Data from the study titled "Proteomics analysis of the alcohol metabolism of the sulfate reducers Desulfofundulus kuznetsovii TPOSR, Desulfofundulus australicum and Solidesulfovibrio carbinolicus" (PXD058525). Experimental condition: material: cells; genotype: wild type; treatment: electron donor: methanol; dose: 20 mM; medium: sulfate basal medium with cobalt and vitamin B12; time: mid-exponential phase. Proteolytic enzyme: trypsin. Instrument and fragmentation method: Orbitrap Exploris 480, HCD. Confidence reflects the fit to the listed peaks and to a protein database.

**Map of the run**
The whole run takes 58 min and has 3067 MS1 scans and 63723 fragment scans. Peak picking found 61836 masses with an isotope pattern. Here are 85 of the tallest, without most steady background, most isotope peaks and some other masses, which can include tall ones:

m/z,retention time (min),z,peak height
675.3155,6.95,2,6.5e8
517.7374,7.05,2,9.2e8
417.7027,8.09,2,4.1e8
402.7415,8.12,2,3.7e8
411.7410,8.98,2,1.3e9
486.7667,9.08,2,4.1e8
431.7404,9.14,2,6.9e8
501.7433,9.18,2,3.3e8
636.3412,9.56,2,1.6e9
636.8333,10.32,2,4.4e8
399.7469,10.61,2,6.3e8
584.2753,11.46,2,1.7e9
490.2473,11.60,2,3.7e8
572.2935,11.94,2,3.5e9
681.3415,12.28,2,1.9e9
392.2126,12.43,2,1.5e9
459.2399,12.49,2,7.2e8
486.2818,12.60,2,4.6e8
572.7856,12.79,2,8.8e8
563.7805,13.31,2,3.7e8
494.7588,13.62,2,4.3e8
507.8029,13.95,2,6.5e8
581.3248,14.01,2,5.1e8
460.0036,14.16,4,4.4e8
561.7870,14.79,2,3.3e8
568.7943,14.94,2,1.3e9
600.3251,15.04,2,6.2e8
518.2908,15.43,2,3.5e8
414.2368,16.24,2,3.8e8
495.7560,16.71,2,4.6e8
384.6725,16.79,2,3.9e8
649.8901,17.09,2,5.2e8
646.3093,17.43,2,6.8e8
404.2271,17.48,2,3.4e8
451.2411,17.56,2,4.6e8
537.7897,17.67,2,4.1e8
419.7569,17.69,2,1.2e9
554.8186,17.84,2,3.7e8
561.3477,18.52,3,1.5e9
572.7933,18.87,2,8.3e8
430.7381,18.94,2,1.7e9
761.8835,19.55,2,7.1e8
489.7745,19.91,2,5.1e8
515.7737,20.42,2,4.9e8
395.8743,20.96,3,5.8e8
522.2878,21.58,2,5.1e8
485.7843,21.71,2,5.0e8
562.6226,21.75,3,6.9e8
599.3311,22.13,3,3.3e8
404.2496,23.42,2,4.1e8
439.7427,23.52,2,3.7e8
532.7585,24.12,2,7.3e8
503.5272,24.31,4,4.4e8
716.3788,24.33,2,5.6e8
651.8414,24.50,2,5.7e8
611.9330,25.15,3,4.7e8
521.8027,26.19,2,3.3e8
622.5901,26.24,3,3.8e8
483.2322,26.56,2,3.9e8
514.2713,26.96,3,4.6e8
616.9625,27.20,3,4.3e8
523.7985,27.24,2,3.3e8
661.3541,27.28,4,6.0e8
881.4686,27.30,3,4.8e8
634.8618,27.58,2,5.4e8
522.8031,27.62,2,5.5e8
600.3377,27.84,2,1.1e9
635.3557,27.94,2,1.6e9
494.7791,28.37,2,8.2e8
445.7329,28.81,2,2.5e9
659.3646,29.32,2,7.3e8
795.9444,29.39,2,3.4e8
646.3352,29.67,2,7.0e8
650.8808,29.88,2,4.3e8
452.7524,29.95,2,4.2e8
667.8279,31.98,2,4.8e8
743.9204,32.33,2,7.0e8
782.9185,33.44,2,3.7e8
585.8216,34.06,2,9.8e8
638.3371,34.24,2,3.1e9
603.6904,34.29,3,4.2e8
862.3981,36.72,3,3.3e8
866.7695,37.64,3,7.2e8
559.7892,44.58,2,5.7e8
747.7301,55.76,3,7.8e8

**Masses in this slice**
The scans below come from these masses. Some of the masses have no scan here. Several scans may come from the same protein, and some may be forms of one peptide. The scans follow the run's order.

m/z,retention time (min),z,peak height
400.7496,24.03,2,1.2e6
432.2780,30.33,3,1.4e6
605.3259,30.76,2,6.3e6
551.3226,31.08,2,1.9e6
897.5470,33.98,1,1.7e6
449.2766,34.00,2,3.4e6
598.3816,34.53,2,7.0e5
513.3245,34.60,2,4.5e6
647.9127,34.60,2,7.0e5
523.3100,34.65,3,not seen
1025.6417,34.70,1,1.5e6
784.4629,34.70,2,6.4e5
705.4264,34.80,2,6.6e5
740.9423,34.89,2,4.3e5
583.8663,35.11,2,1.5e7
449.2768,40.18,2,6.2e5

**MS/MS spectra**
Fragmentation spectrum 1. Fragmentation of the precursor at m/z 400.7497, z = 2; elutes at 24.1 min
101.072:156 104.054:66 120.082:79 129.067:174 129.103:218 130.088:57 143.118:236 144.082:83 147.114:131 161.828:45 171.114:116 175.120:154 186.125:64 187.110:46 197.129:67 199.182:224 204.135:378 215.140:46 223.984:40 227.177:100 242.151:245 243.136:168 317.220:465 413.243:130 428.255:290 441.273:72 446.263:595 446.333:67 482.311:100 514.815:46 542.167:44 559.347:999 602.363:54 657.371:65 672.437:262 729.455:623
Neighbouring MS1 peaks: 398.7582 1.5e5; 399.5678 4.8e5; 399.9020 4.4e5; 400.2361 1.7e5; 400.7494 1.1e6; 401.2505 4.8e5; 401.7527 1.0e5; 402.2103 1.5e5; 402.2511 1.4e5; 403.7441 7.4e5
Labelled peaks: y1 +K at 147.114; y2 +G at 204.135; y3 +L at 317.220; y4 +E at 446.263; y5 +I at 559.347; y6 +L at 672.437; y7 +G at 729.455; b2 +AG at 129.067; b3 +L at 242.151; y1-H2O at 129.103; y1-NH3 at 130.088; y2-H2O at 186.125; y2-NH3 at 187.110; y4-H2O at 428.255; a2 at 101.072; GL-CO internal at 143.118; GL internal at 171.114; LI-CO internal at 199.182; IE-CO internal at 215.140; LI internal at 227.177; IE internal at 243.136; GLIE internal at 413.243
Best candidate: AGLIELGK
Certainty: secure
Source protein: L-threonine dehydrogenase (C3Y92_00550, A0A4P6HFU0, Solidesulfovibrio carbinolicus)

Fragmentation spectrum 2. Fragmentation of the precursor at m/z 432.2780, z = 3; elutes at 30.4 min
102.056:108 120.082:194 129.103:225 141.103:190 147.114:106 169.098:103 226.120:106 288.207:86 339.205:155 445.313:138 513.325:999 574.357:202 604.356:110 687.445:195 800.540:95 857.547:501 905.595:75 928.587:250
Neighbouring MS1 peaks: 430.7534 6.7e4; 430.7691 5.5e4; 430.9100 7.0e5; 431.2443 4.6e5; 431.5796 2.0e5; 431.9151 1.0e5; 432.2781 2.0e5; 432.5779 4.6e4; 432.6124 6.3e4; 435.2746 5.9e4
Labelled peaks: y1 +K at 147.114; y4 +LGK at 445.313; y5 +E at 574.357; y6 +I at 687.445; y8 +GL at 857.547; y9 +A at 928.587; y10²⁺ +P at 513.325; a2 at 129.103; PA-CO internal at 141.103; PA internal at 169.098; PAG internal at 226.120; GIPA internal at 339.205; Imm-E at 102.056
Best candidate: VGIPAGLIELGKK
Certainty: secure
Source protein: L-threonine dehydrogenase (C3Y92_00550, A0A4P6HFU0, Solidesulfovibrio carbinolicus)

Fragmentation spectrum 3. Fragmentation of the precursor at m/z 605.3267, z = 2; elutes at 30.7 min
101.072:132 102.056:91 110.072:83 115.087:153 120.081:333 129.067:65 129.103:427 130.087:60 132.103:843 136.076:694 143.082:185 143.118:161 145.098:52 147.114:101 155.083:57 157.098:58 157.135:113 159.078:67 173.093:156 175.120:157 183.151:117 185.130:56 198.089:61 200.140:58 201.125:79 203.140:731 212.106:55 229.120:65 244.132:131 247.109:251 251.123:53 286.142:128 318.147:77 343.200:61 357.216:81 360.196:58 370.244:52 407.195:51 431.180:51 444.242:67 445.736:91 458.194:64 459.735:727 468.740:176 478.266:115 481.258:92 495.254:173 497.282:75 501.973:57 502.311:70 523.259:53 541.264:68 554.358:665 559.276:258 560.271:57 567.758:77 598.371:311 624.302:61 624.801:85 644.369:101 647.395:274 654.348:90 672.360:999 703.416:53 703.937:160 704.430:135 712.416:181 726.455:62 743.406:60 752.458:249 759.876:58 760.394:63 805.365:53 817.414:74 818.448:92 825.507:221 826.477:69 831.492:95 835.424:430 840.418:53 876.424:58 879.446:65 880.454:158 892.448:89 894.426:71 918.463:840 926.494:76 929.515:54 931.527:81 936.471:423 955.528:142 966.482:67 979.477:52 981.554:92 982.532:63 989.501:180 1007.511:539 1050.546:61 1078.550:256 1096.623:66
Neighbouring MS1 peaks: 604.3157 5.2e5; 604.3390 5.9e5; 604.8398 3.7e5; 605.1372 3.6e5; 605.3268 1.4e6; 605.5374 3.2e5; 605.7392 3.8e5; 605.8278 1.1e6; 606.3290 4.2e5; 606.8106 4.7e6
Labelled peaks: y1 +L at 132.103; y2 +A at 203.140; b2 +KD at 244.132; b3 +V at 343.200; b5 +TD at 559.276; b6 +I at 672.360; b7 +Y at 835.424; b8 +T at 936.471; b8²⁺ at 468.740; b9 +A at 1007.511; b10 +A at 1078.550; y2-H2O at 185.130; y4-H2O at 357.216; b5-H2O at 541.264; b6-H2O at 654.348; b7-H2O at 817.414; b8-H2O at 918.463; b8-H2O²⁺ at 459.735; b9-H2O at 989.501; b9-H2O²⁺ at 495.254; a6 at 644.369; AA-CO internal at 115.087; AA internal at 143.082; TA-CO internal at 145.098; TA-H2O internal at 155.083; TA internal at 173.093; VT internal at 201.125; DI internal at 229.120; YTAA internal at 407.195; DVTD internal at 431.180; Imm-Y at 136.076
Best candidate: KDVTDIYTAAL
Certainty: secure
Source protein: L-threonine dehydrogenase (C3Y92_00550, A0A4P6HFU0, Solidesulfovibrio carbinolicus)

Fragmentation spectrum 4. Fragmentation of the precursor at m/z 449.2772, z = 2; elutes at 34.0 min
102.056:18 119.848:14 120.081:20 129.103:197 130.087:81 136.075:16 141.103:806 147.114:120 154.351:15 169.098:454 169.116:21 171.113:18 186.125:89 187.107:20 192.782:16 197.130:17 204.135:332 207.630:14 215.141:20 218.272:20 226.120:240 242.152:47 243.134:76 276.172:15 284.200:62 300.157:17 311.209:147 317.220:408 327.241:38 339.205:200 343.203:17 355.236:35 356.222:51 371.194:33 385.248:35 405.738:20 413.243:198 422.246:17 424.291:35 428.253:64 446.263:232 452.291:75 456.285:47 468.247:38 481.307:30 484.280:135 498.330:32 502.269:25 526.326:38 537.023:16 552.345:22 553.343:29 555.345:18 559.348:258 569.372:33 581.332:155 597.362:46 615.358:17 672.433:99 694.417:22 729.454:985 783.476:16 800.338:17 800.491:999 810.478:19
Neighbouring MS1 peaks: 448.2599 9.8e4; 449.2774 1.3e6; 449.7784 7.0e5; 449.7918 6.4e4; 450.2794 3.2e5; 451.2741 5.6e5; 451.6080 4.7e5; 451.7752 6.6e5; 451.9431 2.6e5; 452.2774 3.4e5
Against scan 1, this peptide measures about 97.05 Da heavier. Shared peaks include scan 1's y1, y2, y3, y4, y5, y6 and y7. Shifted by that mass: scan 1's b2 to 226.120 (b3 here), b3 to 339.205 (b4 here).
Labelled peaks: y1 +K at 147.114; y2 +G at 204.135; y3 +L at 317.220; y4 +E at 446.263; y5 +I at 559.348; y6 +L at 672.433; y7 +G at 729.454; y8 +A at 800.491; b2 +PA at 169.098; b3 +G at 226.120; b4 +L at 339.205; b5 +I at 452.291; b6 +E at 581.332; b7 +L at 694.417; y1-H2O at 129.103; y1-NH3 at 130.087; y2-H2O at 186.125; y2-NH3 at 187.107; y4-H2O at 428.253; y7-H2O²⁺ at 356.222; a2 at 141.103; a4 at 311.209; a5 at 424.291; GL internal at 171.113; IE-CO internal at 215.141; AGL internal at 242.152; IE internal at 243.134; GLI internal at 284.200; ELG internal at 300.157; AGLI internal at 355.236; GLIE internal at 413.243; Imm-E at 102.056
Best candidate: PAGLIELGK
Certainty: secure
Source protein: L-threonine dehydrogenase (C3Y92_00550, A0A4P6HFU0, Solidesulfovibrio carbinolicus)

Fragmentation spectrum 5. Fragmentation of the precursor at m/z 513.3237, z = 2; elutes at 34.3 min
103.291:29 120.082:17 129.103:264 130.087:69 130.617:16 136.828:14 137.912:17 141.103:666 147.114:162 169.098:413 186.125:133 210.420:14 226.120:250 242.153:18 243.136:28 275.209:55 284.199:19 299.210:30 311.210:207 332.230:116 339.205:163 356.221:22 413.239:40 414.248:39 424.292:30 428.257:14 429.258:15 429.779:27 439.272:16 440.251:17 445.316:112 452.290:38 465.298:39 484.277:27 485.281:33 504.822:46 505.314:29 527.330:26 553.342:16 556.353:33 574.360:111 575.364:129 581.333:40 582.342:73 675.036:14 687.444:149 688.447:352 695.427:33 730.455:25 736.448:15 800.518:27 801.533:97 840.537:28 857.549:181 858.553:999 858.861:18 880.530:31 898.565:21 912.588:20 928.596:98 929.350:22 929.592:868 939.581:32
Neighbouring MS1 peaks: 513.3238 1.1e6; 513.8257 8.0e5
Compared with scan 4, the neutral mass is about 128.09 Da heavier. Shared peaks include that scan's b2, b3, b4, b5, b6 and y1. Moved by the same mass: that scan's y2 to 332.230 (y3 here), y3 to 445.316 (y4 here), y4 to 574.360 (y5 here), y5 to 687.444 (y6 here), y7 to 857.549 (y8 here).
Labelled peaks: y1 +K at 147.114; y2 +K at 275.209; y3 +G at 332.230; y4 +L at 445.316; y5 +E at 574.360; y6 +I at 687.444; y8 +GL at 857.549; y9 +A at 928.596; b2 +PA at 169.098; b3 +G at 226.120; b4 +L at 339.205; b5 +I at 452.290; b6 +E at 581.333; y1-H2O at 129.103; y1-NH3 at 130.087; y5-H2O at 556.353; a2 at 141.103; a4 at 311.210; a5 at 424.292; a6 at 553.342; GK internal at 186.125; AGL internal at 242.153; IE internal at 243.136; GLI internal at 284.199; LGK internal at 299.210; LIE internal at 356.221; GLIE internal at 413.239
Best candidate: PAGLIELGKK
Certainty: secure
Source protein: L-threonine dehydrogenase (C3Y92_00550, A0A4P6HFU0, Solidesulfovibrio carbinolicus)

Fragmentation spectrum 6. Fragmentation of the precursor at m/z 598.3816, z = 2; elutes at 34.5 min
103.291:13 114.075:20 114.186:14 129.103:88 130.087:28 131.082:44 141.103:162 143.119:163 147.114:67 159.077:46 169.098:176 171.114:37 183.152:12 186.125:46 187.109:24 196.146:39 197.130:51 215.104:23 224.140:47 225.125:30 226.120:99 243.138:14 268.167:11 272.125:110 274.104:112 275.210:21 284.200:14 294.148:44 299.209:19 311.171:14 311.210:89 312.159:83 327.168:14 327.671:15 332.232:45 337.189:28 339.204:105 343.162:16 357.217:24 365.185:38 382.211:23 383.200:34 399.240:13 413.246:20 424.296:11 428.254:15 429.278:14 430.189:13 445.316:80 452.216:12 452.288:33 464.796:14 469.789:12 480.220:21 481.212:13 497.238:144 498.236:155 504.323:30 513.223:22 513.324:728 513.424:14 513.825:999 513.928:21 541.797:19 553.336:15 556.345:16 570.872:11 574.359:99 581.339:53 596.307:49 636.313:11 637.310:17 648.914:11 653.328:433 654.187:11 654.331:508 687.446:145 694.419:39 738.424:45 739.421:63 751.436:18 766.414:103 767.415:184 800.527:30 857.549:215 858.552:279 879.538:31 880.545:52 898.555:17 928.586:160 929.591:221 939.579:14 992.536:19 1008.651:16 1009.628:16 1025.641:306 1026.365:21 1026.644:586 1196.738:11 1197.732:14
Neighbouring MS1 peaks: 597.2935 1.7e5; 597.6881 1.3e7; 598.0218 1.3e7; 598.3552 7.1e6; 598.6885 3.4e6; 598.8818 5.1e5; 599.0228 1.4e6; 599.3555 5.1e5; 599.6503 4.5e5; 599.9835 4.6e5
Against scan 2, this peptide measures about 99.06 Da lighter. Shared peaks include that scan's y1, y4, y5, y6, y8, y9 and y10²⁺.
Labelled peaks: y1 +K at 147.114; y2 +K at 275.210; y3 +G at 332.232; y4 +L at 445.316; y5 +E at 574.359; y6 +I at 687.446; y7 +L at 800.527; y8 +G at 857.549; y8²⁺ at 429.278; y9 +A at 928.586; y9²⁺ at 464.796; y10 +P at 1025.641; y10²⁺ at 513.324; b2 +GI at 171.114; b3 +P at 268.167; b4 +A at 339.204; b8 at 751.436; y1-H2O at 129.103; y1-NH3 at 130.087; y5-H2O at 556.345; y10-H2O²⁺ at 504.323; a2 at 143.119; a4 at 311.210; PAG internal at 226.120; GLI internal at 284.200; LGK internal at 299.209; ELGK internal at 428.254; PAGLI internal at 452.288
Best candidate: GIPAGLIELGKK
Certainty: secure
Source protein: L-threonine dehydrogenase (C3Y92_00550, A0A4P6HFU0, Solidesulfovibrio carbinolicus)

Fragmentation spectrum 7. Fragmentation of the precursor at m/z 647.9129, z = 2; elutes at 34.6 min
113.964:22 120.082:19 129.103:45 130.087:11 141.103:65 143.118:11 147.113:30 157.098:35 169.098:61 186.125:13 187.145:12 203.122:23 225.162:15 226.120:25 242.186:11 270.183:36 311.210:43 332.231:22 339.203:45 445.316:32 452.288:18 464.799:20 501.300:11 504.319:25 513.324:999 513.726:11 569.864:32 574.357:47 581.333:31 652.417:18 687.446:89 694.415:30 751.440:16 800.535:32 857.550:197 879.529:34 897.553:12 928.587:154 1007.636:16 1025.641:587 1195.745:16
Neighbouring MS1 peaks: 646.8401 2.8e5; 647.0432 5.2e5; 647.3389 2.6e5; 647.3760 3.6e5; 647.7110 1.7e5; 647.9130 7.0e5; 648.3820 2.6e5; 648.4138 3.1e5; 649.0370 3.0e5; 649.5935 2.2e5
The same neutral mass as scan 2, in a different charge state, but 4 min later. The peaks in common include that scan's y1, y4, y5, y6, y8, y9 and y10²⁺.
Labelled peaks: y1 +K at 147.113; y3 +GK at 332.231; y4 +L at 445.316; y5 +E at 574.357; y6 +I at 687.446; y7 +L at 800.535; y8 +G at 857.550; y9 +A at 928.587; y9²⁺ at 464.799; y10 +P at 1025.641; y10²⁺ at 513.324; y11²⁺ +I at 569.864; y12 +G at 1195.745; b2 +VG at 157.098; b3 +I at 270.183; y1-NH3 at 130.087; y10-H2O at 1007.636; y10-H2O²⁺ at 504.319; a2 at 129.103; a3 at 242.186; PA-CO internal at 141.103; PA internal at 169.098; GK internal at 186.125; PAG internal at 226.120; GIPA internal at 339.203; PAGLI internal at 452.288; PAGLIE internal at 581.333
Best candidate: VGIPAGLIELGKK
Certainty: secure
Source protein: L-threonine dehydrogenase (C3Y92_00550, A0A4P6HFU0, Solidesulfovibrio carbinolicus)

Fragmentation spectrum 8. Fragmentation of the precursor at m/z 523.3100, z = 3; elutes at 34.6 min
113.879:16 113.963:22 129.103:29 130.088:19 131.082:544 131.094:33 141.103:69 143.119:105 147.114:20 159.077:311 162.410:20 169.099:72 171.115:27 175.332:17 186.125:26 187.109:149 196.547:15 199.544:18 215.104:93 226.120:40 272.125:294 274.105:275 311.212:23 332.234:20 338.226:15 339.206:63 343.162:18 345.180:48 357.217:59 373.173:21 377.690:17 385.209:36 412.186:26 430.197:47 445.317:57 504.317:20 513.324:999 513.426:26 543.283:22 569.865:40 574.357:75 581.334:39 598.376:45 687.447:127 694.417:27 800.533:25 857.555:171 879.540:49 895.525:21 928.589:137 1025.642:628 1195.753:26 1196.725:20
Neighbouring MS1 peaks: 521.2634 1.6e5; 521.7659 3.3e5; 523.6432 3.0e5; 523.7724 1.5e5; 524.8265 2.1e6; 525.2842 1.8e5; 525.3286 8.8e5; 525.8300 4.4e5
Compared with scan 2, the neutral mass is about 273.10 Da heavier. Shared peaks include that scan's y1, y4, y5, y6, y8, y9 and y10²⁺.
Labelled peaks: y1 +K at 147.114; y3 +GK at 332.234; y4 +L at 445.317; y5 +E at 574.357; y6 +I at 687.447; y7 +L at 800.533; y8 +G at 857.555; y9 +A at 928.589; y10 +P at 1025.642; y10²⁺ at 513.324; y11²⁺ +I at 569.865; y12 +G at 1195.753; y12²⁺ at 598.376; b2 +SA at 159.077; b3 +D at 274.105; b4 +V at 373.173; b5 +G at 430.197; b6 +I at 543.283; y1-H2O at 129.103; y1-NH3 at 130.088; y10-H2O²⁺ at 504.317; b5-H2O at 412.186; a2 at 131.082; a4 at 345.180; PA-CO internal at 141.103; GI-CO internal at 143.119; PA internal at 169.099; GI internal at 171.115; GK internal at 186.125; DV-CO internal at 187.109; DV internal at 215.104; PAG internal at 226.120; DVG internal at 272.125; GIPA internal at 339.206; ADVG internal at 343.162; DVGI internal at 385.209; PAGLIE internal at 581.334
Best candidate: SADVGIPAGLIELGKK
Certainty: secure
Source protein: L-threonine dehydrogenase (C3Y92_00550, A0A4P6HFU0, Solidesulfovibrio carbinolicus)

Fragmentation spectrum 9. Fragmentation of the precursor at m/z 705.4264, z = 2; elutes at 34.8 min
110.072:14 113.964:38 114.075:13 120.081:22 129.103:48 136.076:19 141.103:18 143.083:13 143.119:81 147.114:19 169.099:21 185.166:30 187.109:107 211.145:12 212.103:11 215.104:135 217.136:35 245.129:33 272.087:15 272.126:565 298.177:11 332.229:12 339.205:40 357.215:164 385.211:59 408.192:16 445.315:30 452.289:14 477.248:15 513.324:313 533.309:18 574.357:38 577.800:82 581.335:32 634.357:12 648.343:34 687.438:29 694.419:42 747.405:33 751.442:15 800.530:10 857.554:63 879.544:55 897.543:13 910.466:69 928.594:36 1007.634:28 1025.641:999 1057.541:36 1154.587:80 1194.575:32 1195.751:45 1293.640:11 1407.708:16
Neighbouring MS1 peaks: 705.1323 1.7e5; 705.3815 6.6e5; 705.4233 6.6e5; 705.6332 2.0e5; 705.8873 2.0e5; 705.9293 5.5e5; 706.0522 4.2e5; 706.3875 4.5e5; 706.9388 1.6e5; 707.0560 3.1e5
Relative to scan 2, the neutral mass is about 115.03 Da heavier. The peaks in common include that scan's y1, y4, y5, y6, y8, y9 and y10²⁺.
Labelled peaks: y1 +K at 147.114; y3 +GK at 332.229; y4 +L at 445.315; y5 +E at 574.357; y6 +I at 687.438; y7 +L at 800.530; y8 +G at 857.554; y9 +A at 928.594; y10 +P at 1025.641; y10²⁺ at 513.324; y12 +GI at 1195.751; b2 +DV at 215.104; b3 +G at 272.126; b4 +I at 385.211; y1-H2O at 129.103; y10-H2O at 1007.634; a2 at 187.109; a4 at 357.215; PA-CO internal at 141.103; PA internal at 169.099; IP internal at 211.145; GIPA internal at 339.205; PAGLI internal at 452.289; PAGLIE internal at 581.335
Best candidate: DVGIPAGLIELGKK
Certainty: secure
Source protein: L-threonine dehydrogenase (C3Y92_00550, A0A4P6HFU0, Solidesulfovibrio carbinolicus)

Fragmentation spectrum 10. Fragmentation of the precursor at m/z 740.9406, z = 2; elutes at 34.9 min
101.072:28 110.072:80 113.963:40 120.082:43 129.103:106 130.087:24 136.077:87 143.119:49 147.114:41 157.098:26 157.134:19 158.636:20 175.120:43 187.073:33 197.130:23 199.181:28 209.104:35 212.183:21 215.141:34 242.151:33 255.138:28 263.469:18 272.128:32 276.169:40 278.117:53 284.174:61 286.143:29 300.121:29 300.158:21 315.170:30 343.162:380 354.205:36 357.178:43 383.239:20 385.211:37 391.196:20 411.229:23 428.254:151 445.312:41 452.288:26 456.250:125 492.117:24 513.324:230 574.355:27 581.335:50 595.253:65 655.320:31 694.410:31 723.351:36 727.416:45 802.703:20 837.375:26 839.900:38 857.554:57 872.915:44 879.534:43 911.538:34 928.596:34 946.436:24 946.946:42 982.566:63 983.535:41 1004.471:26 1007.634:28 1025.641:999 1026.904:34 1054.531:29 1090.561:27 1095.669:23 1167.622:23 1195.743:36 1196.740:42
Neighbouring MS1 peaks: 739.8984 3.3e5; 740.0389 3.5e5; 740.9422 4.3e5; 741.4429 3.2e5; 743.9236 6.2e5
Relative to scan 9, this peptide measures about 71.03 Da heavier. The peaks in common include scan 9's y1, y4, y5, y8, y9, y10, y10²⁺ and y12. Moved by the same mass: scan 9's b3 to 343.162 (b4 here), b4 to 456.250 (b5 here).
Labelled peaks: y1 +K at 147.114; y4 +LGK at 445.312; y5 +E at 574.355; y8 +GLI at 857.554; y9 +A at 928.596; y10 +P at 1025.641; y10²⁺ at 513.324; y12 +GI at 1195.743; b2 +AD at 187.073; b3 +V at 286.143; b4 +G at 343.162; b5 +I at 456.250; y1-H2O at 129.103; y1-NH3 at 130.087; y10-H2O at 1007.634; a4 at 315.170; a5 at 428.254; VG internal at 157.098; AGL internal at 242.151; DVG internal at 272.128; ELG internal at 300.158; DVGI internal at 385.211; PAGLI internal at 452.288; PAGLIE internal at 581.335; y12 iso1 at 1196.740
Best candidate: ADVGIPAGLIELGKK
Certainty: secure
Source protein: L-threonine dehydrogenase (C3Y92_00550, A0A4P6HFU0, Solidesulfovibrio carbinolicus)

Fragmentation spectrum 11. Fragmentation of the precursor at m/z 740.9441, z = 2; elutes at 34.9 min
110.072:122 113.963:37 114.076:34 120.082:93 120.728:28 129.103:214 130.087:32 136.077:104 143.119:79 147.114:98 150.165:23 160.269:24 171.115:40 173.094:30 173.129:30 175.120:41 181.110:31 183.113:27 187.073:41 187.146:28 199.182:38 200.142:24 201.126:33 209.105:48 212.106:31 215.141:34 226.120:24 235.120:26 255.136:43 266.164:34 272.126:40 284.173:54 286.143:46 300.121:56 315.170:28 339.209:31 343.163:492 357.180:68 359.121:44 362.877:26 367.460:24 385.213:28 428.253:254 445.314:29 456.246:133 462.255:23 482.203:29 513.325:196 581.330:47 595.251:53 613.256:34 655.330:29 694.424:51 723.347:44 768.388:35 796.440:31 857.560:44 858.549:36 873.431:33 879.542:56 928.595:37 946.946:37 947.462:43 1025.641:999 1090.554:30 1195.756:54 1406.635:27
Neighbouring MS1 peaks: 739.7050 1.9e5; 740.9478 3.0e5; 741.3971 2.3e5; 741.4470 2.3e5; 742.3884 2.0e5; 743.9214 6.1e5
The same precursor as scan 10 and at about the same time. The peaks in common include scan 10's b5, y1, y4, y8, y9, y10, y10²⁺ and y12.
Labelled peaks: y1 +K at 147.114; y4 +LGK at 445.314; y8 at 857.560; y9 +A at 928.595; y10 +P at 1025.641; y10²⁺ at 513.325; y12 +GI at 1195.756; b2 +AD at 187.073; b3 +V at 286.143; b4 +G at 343.163; b5 +I at 456.246; y1-H2O at 129.103; y1-NH3 at 130.087; a4 at 315.170; a5 at 428.253; GI-CO internal at 143.119; GI internal at 171.115; PAG internal at 226.120; DVG internal at 272.126; DVGI internal at 385.213; PAGLIE internal at 581.330
Best candidate: ADVGIPAGLIELGKK
Certainty: secure
Source protein: L-threonine dehydrogenase (C3Y92_00550, A0A4P6HFU0, Solidesulfovibrio carbinolicus)

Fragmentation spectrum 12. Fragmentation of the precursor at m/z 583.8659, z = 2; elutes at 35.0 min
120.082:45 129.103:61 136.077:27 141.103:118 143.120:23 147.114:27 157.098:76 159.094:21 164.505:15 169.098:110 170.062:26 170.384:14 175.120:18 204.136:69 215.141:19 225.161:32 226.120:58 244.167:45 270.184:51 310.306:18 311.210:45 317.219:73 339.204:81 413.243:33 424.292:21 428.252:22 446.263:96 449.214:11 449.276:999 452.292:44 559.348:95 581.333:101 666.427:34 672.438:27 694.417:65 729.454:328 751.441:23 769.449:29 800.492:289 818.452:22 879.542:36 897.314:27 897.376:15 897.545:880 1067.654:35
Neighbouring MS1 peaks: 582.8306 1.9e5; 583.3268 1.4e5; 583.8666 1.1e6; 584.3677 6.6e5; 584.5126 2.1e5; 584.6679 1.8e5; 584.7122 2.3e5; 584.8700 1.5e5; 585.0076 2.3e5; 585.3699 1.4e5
Against scan 7, the neutral mass is about 128.09 Da lighter. The peaks in common include that scan's b2, b3 and y1. Moved by the same mass: that scan's y3 to 204.136 (y2 here), y4 to 317.219 (y3 here), y5 to 446.263 (y4 here), y6 to 559.348 (y5 here), y7 to 672.438 (y6 here).
Labelled peaks: y1 +K at 147.114; y2 +G at 204.136; y3 +L at 317.219; y4 +E at 446.263; y5 +I at 559.348; y6 +L at 672.438; y7 +G at 729.454; y8 +A at 800.492; y9 +P at 897.545; y9²⁺ at 449.276; y11 +GI at 1067.654; b2 +VG at 157.098; b3 +I at 270.184; y4-H2O at 428.252; y9-H2O at 879.542; a2 at 129.103; PA-CO internal at 141.103; PA internal at 169.098; PAG internal at 226.120; GIPA internal at 339.204; GLIE internal at 413.243; PAGLI internal at 452.292; PAGLIE internal at 581.333
Best candidate: VGIPAGLIELGK
Certainty: secure
Source protein: L-threonine dehydrogenase (C3Y92_00550, A0A4P6HFU0, Solidesulfovibrio carbinolicus)

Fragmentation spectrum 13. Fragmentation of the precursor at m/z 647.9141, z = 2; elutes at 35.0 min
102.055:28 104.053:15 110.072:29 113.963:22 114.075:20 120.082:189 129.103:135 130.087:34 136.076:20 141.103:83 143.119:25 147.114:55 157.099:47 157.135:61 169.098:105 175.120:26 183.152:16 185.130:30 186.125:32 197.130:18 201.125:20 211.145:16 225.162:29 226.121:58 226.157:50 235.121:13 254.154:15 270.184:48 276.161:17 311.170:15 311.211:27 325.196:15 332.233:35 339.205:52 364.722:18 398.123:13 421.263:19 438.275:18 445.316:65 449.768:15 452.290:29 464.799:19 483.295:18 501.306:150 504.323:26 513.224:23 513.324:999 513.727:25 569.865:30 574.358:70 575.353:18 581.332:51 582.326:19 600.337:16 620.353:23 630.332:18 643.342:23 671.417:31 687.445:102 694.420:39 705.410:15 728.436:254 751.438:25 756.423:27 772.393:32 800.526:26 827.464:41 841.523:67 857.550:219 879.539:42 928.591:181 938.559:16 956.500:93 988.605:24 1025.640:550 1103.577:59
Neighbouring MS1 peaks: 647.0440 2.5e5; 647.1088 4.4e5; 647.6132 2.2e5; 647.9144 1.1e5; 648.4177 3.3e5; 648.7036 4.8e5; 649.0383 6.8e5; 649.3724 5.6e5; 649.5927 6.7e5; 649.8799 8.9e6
Same neutral mass as scan 2, in a different charge state, but 5 min later. Recurring here: scan 2's y1, y4, y5, y6, y8, y9 and y10²⁺.
Labelled peaks: y1 +K at 147.114; y3 +GK at 332.233; y4 +L at 445.316; y5 +E at 574.358; y6 +I at 687.445; y7 +L at 800.526; y8 +G at 857.550; y9 +A at 928.591; y9²⁺ at 464.799; y10 +P at 1025.640; y10²⁺ at 513.324; y11²⁺ +I at 569.865; b2 +VG at 157.099; b3 +I at 270.184; b5 +PA at 438.275; y1-NH3 at 130.087; y10-H2O²⁺ at 504.323; a2 at 129.103; PA-CO internal at 141.103; PA internal at 169.098; IP-CO internal at 183.152; GK internal at 186.125; IP internal at 211.145; PAG internal at 226.121; GIPA internal at 339.205; PAGLI internal at 452.290; PAGLIE internal at 581.332; Imm-E at 102.055
Best candidate: VGIPAGLIELGKK
Certainty: secure
Source protein: L-threonine dehydrogenase (C3Y92_00550, A0A4P6HFU0, Solidesulfovibrio carbinolicus)

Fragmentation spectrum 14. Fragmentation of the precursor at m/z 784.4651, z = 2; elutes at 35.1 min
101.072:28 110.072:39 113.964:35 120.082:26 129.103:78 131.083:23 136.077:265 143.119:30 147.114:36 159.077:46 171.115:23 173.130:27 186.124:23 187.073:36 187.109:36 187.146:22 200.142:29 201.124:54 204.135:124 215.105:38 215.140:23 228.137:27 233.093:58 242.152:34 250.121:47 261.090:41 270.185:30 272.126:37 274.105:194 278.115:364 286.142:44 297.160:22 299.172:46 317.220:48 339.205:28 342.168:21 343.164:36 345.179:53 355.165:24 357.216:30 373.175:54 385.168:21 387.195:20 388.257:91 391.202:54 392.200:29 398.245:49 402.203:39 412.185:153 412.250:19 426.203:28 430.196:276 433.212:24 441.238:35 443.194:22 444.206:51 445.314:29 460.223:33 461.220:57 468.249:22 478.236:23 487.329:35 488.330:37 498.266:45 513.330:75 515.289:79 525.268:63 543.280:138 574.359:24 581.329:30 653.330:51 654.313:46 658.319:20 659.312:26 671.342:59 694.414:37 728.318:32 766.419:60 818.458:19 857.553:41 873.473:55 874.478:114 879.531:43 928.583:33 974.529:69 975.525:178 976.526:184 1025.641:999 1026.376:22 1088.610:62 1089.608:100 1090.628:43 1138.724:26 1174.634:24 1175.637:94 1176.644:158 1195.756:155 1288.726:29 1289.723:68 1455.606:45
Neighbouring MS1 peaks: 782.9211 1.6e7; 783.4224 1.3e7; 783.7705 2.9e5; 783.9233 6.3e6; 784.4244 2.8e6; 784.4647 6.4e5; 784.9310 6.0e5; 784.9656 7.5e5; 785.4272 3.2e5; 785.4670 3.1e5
Same neutral mass as scan 8, at another charge and at about the same time. Shared peaks include scan 8's y1, y4, y5, y8, y9, y10, y10²⁺ and y12.
Labelled peaks: y1 +K at 147.114; y4 +LGK at 445.314; y5 +E at 574.359; y8 +GLI at 857.553; y9 +A at 928.583; y10 +P at 1025.641; y10²⁺ at 513.330; y11 +I at 1138.724; y12 +G at 1195.756; b2 +SA at 159.077; b3 +D at 274.105; b4 +V at 373.175; b5 +G at 430.196; b6 +I at 543.280; y1-H2O at 129.103; b4-H2O at 355.165; b5-H2O at 412.185; b6-H2O at 525.268; a2 at 131.083; a4 at 345.179; a5 at 402.203; a6 at 515.289; AGL internal at 242.152; VGI internal at 270.185; DVG internal at 272.126; ADV internal at 286.142; GIPA internal at 339.205; ADVG internal at 343.164; PAGLIE internal at 581.329
Best candidate: SADVGIPAGLIELGKK
Certainty: probable
Runners-up: SADVGIPAGLIELKGK - outside chance
These differ by one swap of neighbours.
Source protein: L-threonine dehydrogenase (C3Y92_00550, A0A4P6HFU0, Solidesulfovibrio carbinolicus)

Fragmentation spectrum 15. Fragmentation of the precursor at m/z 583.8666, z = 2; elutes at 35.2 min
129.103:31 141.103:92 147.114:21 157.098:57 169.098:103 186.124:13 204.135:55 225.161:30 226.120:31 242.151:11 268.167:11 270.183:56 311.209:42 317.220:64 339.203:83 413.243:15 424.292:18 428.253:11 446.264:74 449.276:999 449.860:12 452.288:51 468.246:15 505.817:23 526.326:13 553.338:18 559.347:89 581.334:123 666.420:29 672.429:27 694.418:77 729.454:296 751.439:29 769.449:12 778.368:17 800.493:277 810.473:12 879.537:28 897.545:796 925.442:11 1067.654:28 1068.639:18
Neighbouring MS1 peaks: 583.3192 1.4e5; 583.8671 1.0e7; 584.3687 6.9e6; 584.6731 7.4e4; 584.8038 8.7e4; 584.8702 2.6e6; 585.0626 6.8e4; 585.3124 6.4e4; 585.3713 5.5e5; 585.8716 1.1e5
The same precursor as scan 12 and at about the same time. Recurring here: scan 12's y4, y5, y6, y7, y8, y9, y9²⁺ and y11.
Labelled peaks: y1 +K at 147.114; y2 +G at 204.135; y3 +L at 317.220; y4 +E at 446.264; y5 +I at 559.347; y6 +L at 672.429; y7 +G at 729.454; y8 +A at 800.493; y9 +P at 897.545; y9²⁺ at 449.276; y10²⁺ +I at 505.817; y11 +G at 1067.654; b2 +VG at 157.098; b3 +I at 270.183; y2-H2O at 186.124; y4-H2O at 428.253; y9-H2O at 879.537; a2 at 129.103; PA-CO internal at 141.103; PA internal at 169.098; PAG internal at 226.120; AGL internal at 242.151; GIP internal at 268.167; GIPA internal at 339.203; GLIE internal at 413.243; PAGLI internal at 452.288; PAGLIE internal at 581.334
Best candidate: VGIPAGLIELGK
Certainty: secure
Source protein: L-threonine dehydrogenase (C3Y92_00550, A0A4P6HFU0, Solidesulfovibrio carbinolicus)

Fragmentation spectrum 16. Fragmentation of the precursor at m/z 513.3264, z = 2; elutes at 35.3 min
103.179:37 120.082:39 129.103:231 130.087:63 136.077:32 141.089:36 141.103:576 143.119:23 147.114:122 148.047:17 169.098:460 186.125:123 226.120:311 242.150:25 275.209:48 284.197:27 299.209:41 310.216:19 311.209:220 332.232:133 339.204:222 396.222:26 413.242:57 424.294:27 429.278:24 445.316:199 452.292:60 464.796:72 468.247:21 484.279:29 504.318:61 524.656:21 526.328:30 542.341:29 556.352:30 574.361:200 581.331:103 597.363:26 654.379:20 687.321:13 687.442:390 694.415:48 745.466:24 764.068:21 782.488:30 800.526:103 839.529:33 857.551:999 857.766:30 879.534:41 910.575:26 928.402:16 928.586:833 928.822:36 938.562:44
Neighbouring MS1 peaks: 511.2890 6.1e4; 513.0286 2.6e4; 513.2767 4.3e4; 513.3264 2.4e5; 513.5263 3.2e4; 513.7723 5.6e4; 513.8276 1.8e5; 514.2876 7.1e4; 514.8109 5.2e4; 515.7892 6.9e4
The same precursor as scan 5. Shared peaks include scan 5's y1, y2, y3, y4, y5, y6, y8 and y9.
Labelled peaks: y1 +K at 147.114; y2 +K at 275.209; y3 +G at 332.232; y4 +L at 445.316; y5 +E at 574.361; y6 +I at 687.442; y7 +L at 800.526; y8 +G at 857.551; y8²⁺ at 429.278; y9 +A at 928.586; y9²⁺ at 464.796; b2 +PA at 169.098; b3 +G at 226.120; b4 +L at 339.204; b5 +I at 452.292; b6 +E at 581.331; b7 +L at 694.415; b9 +GK at 879.534; y1-H2O at 129.103; y1-NH3 at 130.087; y5-H2O at 556.352; y9-H2O at 910.575; a2 at 141.103; a4 at 311.209; a5 at 424.294; precursor-H2O²⁺ at 504.318; GK internal at 186.125; AGL internal at 242.150; GLI internal at 284.197; LGK internal at 299.209; GLIE internal at 413.242
Best candidate: PAGLIELGKK
Certainty: secure
Source protein: L-threonine dehydrogenase (C3Y92_00550, A0A4P6HFU0, Solidesulfovibrio carbinolicus)

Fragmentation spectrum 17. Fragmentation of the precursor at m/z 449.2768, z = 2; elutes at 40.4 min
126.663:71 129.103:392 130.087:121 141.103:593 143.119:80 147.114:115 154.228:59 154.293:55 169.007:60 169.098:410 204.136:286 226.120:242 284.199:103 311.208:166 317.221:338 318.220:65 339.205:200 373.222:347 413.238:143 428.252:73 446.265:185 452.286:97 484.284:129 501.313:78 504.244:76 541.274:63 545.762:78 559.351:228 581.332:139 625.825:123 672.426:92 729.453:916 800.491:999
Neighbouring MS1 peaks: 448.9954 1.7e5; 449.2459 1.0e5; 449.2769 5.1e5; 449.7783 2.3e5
Same precursor as scan 4, but 6 min later. Recurring here: scan 4's y1, y2, y3, y4, y5, y6, y7 and y8.
Labelled peaks: y1 +K at 147.114; y2 +G at 204.136; y3 +L at 317.221; y4 +E at 446.265; y5 +I at 559.351; y6 +L at 672.426; y7 +G at 729.453; y8 +A at 800.491; b2 +PA at 169.098; b3 +G at 226.120; b4 +L at 339.205; b5 +I at 452.286; b6 +E at 581.332; y1-H2O at 129.103; y1-NH3 at 130.087; y4-H2O at 428.252; a2 at 141.103; a4 at 311.208; GLI internal at 284.199
Best candidate: PAGLIELGK
Certainty: secure
Source protein: L-threonine dehydrogenase (C3Y92_00550, A0A4P6HFU0, Solidesulfovibrio carbinolicus)

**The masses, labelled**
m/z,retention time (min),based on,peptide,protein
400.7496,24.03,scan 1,AGLIELGK,L-threonine dehydrogenase (A0A4P6HFU0)
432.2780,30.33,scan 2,VGIPAGLIELGKK,L-threonine dehydrogenase (A0A4P6HFU0)
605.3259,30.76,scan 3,KDVTDIYTAAL,L-threonine dehydrogenase (A0A4P6HFU0)
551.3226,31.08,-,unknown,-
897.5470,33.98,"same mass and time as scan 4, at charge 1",PAGLIELGK,L-threonine dehydrogenase (A0A4P6HFU0)
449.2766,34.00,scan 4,PAGLIELGK,L-threonine dehydrogenase (A0A4P6HFU0)
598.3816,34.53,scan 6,GIPAGLIELGKK,L-threonine dehydrogenase (A0A4P6HFU0)
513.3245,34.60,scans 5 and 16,PAGLIELGKK,L-threonine dehydrogenase (A0A4P6HFU0)
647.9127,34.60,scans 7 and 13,VGIPAGLIELGKK,L-threonine dehydrogenase (A0A4P6HFU0)
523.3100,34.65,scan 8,SADVGIPAGLIELGKK,L-threonine dehydrogenase (A0A4P6HFU0)
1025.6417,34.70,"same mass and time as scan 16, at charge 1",PAGLIELGKK,L-threonine dehydrogenase (A0A4P6HFU0)
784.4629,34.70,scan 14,SADVGIPAGLIELGKK,L-threonine dehydrogenase (A0A4P6HFU0)
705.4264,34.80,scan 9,DVGIPAGLIELGKK,L-threonine dehydrogenase (A0A4P6HFU0)
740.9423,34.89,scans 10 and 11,ADVGIPAGLIELGKK,L-threonine dehydrogenase (A0A4P6HFU0)
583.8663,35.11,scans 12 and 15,VGIPAGLIELGK,L-threonine dehydrogenase (A0A4P6HFU0)
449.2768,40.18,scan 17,PAGLIELGK,L-threonine dehydrogenase (A0A4P6HFU0)

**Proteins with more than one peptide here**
- Scans 1, 2, 3, 4, 5, 6, 7, 8, 9, 10, 11, 12, 13, 14, 15, 16 and 17: 10 peptides of L-threonine dehydrogenase (C3Y92_00550, A0A4P6HFU0, Solidesulfovibrio carbinolicus). These scans cover residues 335-350 and 383-393 of its 393 residues.